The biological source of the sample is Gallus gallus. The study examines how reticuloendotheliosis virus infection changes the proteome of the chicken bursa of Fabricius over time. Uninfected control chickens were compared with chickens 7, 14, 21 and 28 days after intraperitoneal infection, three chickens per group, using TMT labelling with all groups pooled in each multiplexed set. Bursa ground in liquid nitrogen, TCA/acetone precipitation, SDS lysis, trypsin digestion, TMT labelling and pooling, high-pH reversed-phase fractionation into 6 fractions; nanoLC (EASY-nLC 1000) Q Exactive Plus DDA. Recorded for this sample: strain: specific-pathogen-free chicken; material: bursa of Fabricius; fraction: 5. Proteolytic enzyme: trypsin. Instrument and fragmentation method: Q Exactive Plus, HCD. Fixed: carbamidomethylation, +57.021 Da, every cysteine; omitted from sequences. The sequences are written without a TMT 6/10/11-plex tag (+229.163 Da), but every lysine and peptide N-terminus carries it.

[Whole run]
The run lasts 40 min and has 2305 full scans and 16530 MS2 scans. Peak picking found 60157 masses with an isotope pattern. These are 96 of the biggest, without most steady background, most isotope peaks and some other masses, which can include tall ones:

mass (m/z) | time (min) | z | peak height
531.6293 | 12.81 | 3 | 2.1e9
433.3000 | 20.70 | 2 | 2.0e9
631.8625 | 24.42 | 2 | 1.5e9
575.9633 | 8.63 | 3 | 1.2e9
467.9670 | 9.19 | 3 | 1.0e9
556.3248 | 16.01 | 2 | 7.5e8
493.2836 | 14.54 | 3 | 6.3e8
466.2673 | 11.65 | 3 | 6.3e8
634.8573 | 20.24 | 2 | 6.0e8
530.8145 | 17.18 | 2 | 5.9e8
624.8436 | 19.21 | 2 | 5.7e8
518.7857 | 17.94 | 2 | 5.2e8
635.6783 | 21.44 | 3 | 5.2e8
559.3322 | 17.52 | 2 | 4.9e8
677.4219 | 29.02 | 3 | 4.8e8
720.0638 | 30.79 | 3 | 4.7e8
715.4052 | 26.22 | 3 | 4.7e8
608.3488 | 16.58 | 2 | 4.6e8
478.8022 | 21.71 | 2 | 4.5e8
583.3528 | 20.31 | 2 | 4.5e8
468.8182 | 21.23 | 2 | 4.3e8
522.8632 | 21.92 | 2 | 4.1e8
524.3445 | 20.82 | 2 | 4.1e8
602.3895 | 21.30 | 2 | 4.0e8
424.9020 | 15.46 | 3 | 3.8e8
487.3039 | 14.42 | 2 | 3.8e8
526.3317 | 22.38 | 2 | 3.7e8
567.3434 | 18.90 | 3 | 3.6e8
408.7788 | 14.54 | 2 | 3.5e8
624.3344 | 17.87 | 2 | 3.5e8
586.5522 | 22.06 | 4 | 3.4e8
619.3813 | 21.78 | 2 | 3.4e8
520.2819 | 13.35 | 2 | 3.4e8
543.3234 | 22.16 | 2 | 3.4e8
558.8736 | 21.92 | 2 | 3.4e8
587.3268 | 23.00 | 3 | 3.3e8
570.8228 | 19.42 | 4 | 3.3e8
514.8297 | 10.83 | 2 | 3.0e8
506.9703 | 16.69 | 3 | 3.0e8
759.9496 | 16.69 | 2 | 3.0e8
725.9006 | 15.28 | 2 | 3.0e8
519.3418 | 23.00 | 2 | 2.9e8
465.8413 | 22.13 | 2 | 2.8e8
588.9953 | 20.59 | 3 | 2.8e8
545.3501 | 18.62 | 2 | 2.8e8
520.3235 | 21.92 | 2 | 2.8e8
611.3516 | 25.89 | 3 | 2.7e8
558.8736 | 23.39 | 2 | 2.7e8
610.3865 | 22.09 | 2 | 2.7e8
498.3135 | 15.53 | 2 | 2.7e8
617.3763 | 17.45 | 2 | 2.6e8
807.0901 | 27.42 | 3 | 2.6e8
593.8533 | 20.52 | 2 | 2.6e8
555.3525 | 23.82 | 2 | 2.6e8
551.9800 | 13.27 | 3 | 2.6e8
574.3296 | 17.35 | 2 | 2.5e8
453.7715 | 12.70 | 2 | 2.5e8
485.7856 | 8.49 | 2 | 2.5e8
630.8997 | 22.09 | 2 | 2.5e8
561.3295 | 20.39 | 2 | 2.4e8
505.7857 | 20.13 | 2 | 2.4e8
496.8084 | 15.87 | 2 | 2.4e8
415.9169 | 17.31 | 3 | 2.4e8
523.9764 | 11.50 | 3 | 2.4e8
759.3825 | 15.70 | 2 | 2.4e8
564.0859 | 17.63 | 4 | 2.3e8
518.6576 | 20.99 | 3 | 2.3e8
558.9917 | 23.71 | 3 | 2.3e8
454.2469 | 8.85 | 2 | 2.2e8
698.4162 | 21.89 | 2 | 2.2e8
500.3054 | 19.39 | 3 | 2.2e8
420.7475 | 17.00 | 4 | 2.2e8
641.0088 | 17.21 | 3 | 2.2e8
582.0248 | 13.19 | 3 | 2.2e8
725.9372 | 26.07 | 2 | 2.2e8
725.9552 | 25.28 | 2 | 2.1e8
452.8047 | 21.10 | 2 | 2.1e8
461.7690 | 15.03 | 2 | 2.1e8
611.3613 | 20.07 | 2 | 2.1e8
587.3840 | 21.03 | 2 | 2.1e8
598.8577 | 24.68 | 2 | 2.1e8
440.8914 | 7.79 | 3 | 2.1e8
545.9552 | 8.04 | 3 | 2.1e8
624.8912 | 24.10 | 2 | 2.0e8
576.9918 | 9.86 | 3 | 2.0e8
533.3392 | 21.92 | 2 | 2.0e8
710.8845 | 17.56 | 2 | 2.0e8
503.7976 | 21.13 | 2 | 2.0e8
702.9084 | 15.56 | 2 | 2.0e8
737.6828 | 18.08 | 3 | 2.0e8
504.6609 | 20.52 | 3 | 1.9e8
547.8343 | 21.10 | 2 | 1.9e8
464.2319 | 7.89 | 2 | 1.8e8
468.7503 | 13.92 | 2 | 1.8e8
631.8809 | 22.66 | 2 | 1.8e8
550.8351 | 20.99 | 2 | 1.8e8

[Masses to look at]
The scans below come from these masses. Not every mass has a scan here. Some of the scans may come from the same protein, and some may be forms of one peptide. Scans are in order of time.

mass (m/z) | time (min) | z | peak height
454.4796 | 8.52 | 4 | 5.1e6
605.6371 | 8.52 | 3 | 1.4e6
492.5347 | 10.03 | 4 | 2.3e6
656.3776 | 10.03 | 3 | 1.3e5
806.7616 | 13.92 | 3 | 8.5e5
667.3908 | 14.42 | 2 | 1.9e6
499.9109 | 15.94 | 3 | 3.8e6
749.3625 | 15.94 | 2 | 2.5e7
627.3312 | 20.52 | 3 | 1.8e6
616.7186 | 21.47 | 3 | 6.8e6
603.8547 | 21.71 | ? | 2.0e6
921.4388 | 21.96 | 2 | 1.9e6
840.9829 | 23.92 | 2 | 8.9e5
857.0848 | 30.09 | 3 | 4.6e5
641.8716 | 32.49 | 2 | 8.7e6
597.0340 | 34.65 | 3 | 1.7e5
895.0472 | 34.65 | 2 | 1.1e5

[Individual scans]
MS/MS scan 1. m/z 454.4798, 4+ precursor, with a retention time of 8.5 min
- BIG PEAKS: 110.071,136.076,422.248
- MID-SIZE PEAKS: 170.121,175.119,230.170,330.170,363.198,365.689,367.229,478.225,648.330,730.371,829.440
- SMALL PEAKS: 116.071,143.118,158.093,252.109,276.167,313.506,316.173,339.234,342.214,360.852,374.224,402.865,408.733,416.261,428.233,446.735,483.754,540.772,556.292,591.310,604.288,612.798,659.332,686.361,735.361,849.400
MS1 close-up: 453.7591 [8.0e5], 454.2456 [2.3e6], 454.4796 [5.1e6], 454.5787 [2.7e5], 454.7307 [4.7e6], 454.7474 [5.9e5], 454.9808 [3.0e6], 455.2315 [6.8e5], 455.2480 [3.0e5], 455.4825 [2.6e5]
Assignment: HYEAVHNSGIDSTR
Confidence: firm
Runners-up: none in contention
What each peak is:
175.12,y1
276.17,y2
363.20,y3
478.23,y4
591.31,y5
648.33,y6
735.36,y7
849.40,y8
367.23,b1
659.33,b3
330.17,b3^2+
730.37,b4
365.69,b4^2+
829.44,b5
483.75,b6^2+
540.77,b7^2+
360.85,b7^3+
612.80,b9^2+
158.09,y1-NH3
604.29,b9-NH3^2+
339.23,a1
252.11,internal-HN
110.07,immonium H
136.08,immonium Y
230.17,tag ion

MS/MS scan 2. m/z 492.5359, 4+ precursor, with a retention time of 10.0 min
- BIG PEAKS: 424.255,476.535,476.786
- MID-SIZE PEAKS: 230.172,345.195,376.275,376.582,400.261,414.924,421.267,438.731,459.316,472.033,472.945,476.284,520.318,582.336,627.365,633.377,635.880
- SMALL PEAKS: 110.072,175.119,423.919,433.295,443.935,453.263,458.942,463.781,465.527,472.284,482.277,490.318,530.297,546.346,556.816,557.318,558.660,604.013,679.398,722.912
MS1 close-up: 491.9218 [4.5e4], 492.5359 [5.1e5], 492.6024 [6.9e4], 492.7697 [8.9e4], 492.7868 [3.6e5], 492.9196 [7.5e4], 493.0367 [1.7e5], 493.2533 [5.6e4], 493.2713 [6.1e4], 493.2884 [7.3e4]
Assignment: DKRPTVDSSM(ox)K
Confidence: good
Runners-up: none in contention
What each peak is:
376.28,y1
345.20,b1
635.88,b7^2+
424.26,b7^3+
679.40,b8^2+
453.26,b8^3+
722.91,b9^2+
482.28,b9^3+
546.35,y3-CH4SO
633.38,y4-CH4SO
421.27,b3-NH3^2+
520.32,b5-NH3^2+
627.37,b7-NH3^2+
476.54,parent-CH4SO^4+
230.17,tag ion
476.79,parent-CH4SO^4+ M+1

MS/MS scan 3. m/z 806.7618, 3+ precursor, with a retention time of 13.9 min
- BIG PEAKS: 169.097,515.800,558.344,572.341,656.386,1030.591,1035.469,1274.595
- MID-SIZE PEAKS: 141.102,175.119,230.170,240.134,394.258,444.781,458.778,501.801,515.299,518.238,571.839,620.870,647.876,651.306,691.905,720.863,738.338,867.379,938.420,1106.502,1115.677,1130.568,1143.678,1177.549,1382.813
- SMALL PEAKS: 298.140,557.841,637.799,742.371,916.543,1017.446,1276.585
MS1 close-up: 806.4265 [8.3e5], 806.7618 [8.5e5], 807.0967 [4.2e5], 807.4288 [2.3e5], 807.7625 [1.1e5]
Assignment: KAEENLPAAPAESTSSNSR isolated at M+1
Confidence: firm
Runners-up: none in contention
What each peak is:
175.12,y1
651.31,y6
738.34,y7
867.38,y8
938.42,y9
1035.47,y10
518.24,y10^2+
1106.50,y11
1177.55,y12
1274.60,y13
637.80,y13^2+
394.26,b3^2+
916.54,b4
458.78,b4^2+
1030.59,b5
515.80,b5^2+
1143.68,b6
572.34,b6^2+
620.87,b7^2+
656.39,b8^2+
1382.81,b9
691.91,b9^2+
647.88,b8-NH3^2+
1115.68,a6
141.10,internal-PA-CO
169.10,internal-PA
240.13,internal-PAA
298.14,internal-PAE
230.17,tag ion

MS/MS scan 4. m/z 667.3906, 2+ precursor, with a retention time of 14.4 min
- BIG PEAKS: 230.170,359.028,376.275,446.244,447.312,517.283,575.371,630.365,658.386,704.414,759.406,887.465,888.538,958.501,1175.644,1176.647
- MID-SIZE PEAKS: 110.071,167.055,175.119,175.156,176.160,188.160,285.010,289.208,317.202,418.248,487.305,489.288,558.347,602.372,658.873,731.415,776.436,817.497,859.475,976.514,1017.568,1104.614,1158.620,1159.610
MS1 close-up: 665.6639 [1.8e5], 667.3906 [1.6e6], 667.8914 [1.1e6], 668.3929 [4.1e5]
Assignment: SEALEQAK
Confidence: firm
Runners-up: none in contention
What each peak is:
376.28,y1
447.31,y2
575.37,y3
704.41,y4
817.50,y5
888.54,y6
1017.57,y7
317.20,b1
446.24,b2
517.28,b3
630.37,b4
759.41,b5
887.47,b6
958.50,b7
558.35,y3-NH3
289.21,a1
418.25,a2
489.29,a3
602.37,a4
731.42,a5
859.48,a6
658.39,parent-H2O^2+
658.87,parent-NH3^2+
230.17,tag ion

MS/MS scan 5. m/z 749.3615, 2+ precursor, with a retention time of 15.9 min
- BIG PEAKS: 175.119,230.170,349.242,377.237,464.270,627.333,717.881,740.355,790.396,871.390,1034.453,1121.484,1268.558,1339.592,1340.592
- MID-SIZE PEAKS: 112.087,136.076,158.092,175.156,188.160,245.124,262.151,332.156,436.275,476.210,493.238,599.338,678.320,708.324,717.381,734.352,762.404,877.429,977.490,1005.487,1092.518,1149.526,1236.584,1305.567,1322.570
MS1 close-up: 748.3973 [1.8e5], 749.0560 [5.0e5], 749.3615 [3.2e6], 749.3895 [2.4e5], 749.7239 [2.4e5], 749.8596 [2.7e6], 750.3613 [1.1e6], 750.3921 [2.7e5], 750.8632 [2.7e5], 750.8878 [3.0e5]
Assignment: FSYYSQSGSSR
Confidence: firm
Runners-up: none in contention
What each peak is:
175.12,y1
262.15,y2
493.24,y5
708.32,y7
871.39,y8
1034.45,y9
1121.48,y10
377.24,b1
464.27,b2
627.33,b3
790.40,b4
877.43,b5
1005.49,b6
1092.52,b7
158.09,y1-NH3
245.12,y2-NH3
332.16,y3-NH3
476.21,y5-NH3
349.24,a1
436.28,a2
599.34,a3
762.40,a4
977.49,a6
740.36,parent-H2O^2+
112.09,immonium R-NH3
136.08,immonium Y
230.17,tag ion

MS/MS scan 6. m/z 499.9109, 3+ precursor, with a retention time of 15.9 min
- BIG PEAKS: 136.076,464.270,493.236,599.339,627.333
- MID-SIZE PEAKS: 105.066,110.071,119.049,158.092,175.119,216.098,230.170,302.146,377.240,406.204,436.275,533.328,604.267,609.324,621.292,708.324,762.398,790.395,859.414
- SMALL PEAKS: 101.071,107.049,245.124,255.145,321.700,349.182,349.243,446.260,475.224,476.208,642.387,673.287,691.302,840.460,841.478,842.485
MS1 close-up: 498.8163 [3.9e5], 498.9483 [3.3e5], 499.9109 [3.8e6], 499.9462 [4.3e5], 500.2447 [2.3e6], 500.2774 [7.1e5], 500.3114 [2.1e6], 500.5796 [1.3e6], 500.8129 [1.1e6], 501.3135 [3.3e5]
Same neutral mass as scan 5, at another charge and at about the same time. Shared peaks include scan 5's b1, b2, b3, b4, y1, y5 and y7.
Assignment: FSYYSQSGSSR
Confidence: firm
Runners-up: none in contention
What each peak is:
175.12,y1
349.18,y3
406.20,y4
493.24,y5
621.29,y6
708.32,y7
377.24,b1
464.27,b2
627.33,b3
790.40,b4
158.09,y1-NH3
245.12,y2-NH3
475.22,y5-H2O
476.21,y5-NH3
604.27,y6-NH3
302.15,y6-H2O^2+
691.30,y7-NH3
446.26,b2-H2O
609.32,b3-H2O
859.41,b5-H2O
349.24,a1
436.28,a2
599.34,a3
762.40,a4
216.10,internal-SQ
101.07,immonium Q
136.08,immonium Y
230.17,tag ion

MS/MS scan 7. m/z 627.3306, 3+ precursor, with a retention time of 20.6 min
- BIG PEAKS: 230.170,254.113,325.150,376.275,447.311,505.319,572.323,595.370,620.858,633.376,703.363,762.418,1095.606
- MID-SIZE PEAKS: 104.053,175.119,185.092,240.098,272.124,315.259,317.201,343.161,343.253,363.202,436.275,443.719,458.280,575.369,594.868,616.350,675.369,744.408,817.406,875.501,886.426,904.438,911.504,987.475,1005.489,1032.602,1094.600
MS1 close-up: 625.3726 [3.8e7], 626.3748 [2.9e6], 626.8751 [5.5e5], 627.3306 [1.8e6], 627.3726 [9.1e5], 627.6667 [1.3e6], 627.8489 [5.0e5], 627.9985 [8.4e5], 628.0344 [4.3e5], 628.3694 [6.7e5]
Assignment: IDNMNSTLEQEK
Confidence: firm
Runners-up: none in contention
What each peak is:
376.28,y1
505.32,y2
633.38,y3
762.42,y4
875.50,y5
343.25,b1
458.28,b2
572.32,b3
703.36,b4
817.41,b5
904.44,b6
1005.49,b7
616.35,y3-NH3
744.41,y4-H2O
886.43,b6-H2O
987.48,b7-H2O
315.26,a1
675.37,a4
104.05,immonium M
230.17,tag ion

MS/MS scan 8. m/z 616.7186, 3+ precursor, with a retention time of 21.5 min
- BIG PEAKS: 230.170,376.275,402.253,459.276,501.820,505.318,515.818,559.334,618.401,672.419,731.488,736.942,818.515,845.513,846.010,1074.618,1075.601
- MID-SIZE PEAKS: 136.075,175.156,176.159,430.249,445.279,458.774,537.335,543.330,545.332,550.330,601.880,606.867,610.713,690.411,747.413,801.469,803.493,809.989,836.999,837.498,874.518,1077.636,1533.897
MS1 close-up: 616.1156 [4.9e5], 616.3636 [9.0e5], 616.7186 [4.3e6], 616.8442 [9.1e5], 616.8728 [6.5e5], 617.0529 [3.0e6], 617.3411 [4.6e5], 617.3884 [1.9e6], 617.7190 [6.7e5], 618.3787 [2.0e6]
Assignment: SKENISLLEK
Confidence: firm
Runners-up: none in contention
What each peak is:
376.28,y1
505.32,y2
618.40,y3
731.49,y4
818.52,y5
402.25,b3^2+
459.28,b4^2+
515.82,b5^2+
559.33,b6^2+
672.42,b8^2+
736.94,b9^2+
550.33,b6-H2O^2+
606.87,b7-H2O^2+
610.71,parent-H2O^3+
230.17,tag ion

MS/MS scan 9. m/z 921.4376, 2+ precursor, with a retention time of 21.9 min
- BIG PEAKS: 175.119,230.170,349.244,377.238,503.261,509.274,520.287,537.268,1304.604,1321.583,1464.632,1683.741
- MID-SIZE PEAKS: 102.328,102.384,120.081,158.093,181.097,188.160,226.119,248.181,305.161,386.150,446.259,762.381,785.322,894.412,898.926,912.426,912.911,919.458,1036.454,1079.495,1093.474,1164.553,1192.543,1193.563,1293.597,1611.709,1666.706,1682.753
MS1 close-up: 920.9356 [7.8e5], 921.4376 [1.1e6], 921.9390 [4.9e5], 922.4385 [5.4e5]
Assignment: FCPQCGGGVEPTFR isolated at M+1
Confidence: firm
Runners-up: none in contention
What each peak is:
175.12,y1
520.29,y4
919.46,y9
1079.50,y10
1304.60,y12
1464.63,y13
377.24,b1
537.27,b2
762.38,b4
1036.45,b7
1093.47,b8
1192.54,b9
1321.58,b10
158.09,y1-NH3
305.16,y2-NH3
503.26,y4-NH3
349.24,a1
509.27,a2
1164.55,a9
1293.60,a10
912.43,parent-NH3^2+
226.12,internal-PQ
386.15,internal-CPQ
120.08,immonium F
230.17,tag ion

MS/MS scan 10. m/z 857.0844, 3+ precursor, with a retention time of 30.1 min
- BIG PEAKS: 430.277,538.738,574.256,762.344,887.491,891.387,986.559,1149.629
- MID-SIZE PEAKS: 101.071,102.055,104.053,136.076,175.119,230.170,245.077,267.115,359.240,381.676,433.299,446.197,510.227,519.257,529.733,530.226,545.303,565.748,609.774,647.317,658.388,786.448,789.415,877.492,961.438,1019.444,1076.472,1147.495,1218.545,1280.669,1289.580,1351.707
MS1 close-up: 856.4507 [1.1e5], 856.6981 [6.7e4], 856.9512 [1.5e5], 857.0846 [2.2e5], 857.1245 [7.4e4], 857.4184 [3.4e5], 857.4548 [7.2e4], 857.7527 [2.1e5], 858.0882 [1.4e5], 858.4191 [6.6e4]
Assignment: DSSQDEQGAAAMYVTQLDAALR
Confidence: firm
Runners-up: none in contention
What each peak is:
175.12,y1
359.24,y3
430.28,y4
545.30,y5
658.39,y6
786.45,y7
887.49,y8
986.56,y9
1149.63,y10
1280.67,y11
1351.71,y12
519.26,b3
647.32,b4
762.34,b5
891.39,b6
1019.44,b7
1076.47,b8
1147.50,b9
1218.55,b10
1289.58,b11
245.08,internal-DE
101.07,immonium Q
102.06,immonium E
104.05,immonium M
136.08,immonium Y
230.17,tag ion

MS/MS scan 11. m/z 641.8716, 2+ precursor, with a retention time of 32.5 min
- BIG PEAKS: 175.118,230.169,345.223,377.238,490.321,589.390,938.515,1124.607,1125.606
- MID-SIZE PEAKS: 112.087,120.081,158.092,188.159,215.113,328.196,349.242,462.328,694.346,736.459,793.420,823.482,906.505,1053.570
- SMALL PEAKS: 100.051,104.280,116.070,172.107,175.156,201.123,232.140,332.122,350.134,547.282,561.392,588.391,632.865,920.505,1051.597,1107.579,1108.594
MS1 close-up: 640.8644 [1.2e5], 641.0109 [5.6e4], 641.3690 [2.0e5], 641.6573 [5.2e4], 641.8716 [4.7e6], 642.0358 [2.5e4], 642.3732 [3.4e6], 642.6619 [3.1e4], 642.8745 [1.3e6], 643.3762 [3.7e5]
Assignment: FLVFSDLGR
Confidence: firm
Runners-up: none in contention
What each peak is:
175.12,y1
232.14,y2
345.22,y3
547.28,y5
694.35,y6
793.42,y7
906.51,y8
377.24,b1
490.32,b2
589.39,b3
736.46,b4
823.48,b5
938.52,b6
1051.60,b7
158.09,y1-NH3
215.11,y2-NH3
328.20,y3-NH3
920.51,b6-H2O
349.24,a1
462.33,a2
561.39,a3
632.87,parent-H2O^2+
332.12,internal-FSD-H2O
350.13,internal-FSD
112.09,immonium R-NH3
120.08,immonium F
230.17,tag ion

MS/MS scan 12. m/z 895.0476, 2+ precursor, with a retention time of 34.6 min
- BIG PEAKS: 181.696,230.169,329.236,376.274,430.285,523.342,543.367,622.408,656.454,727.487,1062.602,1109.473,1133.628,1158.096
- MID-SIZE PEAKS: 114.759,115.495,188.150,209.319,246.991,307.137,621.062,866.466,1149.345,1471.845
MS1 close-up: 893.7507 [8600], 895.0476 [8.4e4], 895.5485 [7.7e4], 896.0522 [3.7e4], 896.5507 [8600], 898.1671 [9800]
Assignment: VTLLAPVN(deam)EVFK
Confidence: good
Runners-up: none in contention
What each peak is:
376.27,y1
523.34,y2
622.41,y3
866.47,y5
1062.60,y7
1133.63,y8
329.24,b1
430.29,b2
543.37,b3
656.45,b4
727.49,b5
230.17,tag ion

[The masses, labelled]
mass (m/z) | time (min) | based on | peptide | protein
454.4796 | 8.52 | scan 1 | HYEAVHNSGIDSTR | EEA1
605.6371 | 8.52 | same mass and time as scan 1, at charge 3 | HYEAVHNSGIDSTR | EEA1
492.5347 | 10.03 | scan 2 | DKRPTVDSSM(ox)K | TGFBI
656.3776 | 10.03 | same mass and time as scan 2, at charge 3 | DKRPTVDSSM(ox)K | TGFBI
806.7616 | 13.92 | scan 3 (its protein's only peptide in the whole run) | KAEENLPAAPAESTSSNSR isolated at M+1 | NPAT (rests on one peptide)
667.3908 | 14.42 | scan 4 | SEALEQAK | EEA1
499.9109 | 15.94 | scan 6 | FSYYSQSGSSR | SRSF5A
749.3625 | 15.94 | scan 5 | FSYYSQSGSSR | SRSF5A
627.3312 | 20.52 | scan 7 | IDNMNSTLEQEK | EEA1
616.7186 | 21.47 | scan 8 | SKENISLLEK | EEA1
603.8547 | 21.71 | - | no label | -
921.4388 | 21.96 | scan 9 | FCPQCGGGVEPTFR isolated at M+1 | VRK3
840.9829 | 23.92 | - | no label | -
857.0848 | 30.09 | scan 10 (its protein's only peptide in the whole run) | DSSQDEQGAAAMYVTQLDAALR | VILL (rests on one peptide)
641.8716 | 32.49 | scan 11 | FLVFSDLGR | VRK3
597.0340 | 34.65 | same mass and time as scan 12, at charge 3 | VTLLAPVN(deam)EVFK | TGFBI
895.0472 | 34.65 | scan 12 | VTLLAPVN(deam)EVFK | TGFBI

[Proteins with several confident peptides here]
- Scans 1, 4, 7 and 8: 4 peptides of Early endosome antigen 1 (EEA1, A0A8V0YKN1). These scans cover residues 100-113, 574-583, 831-838 and 1218-1229 of its 1450 residues.
- Scans 2 and 12: 2 peptides of Transforming growth factor-beta-induced protein ig-h3 (TGFBI, A0A8V0YG54). These scans cover residues 422-444 of its 700 residues.
- Scans 9 and 11: 2 peptides of VRK serine/threonine kinase 3 (VRK3, A0A8V0Z9B7). These scans cover residues 45-58 and 236-244 of its 453 residues.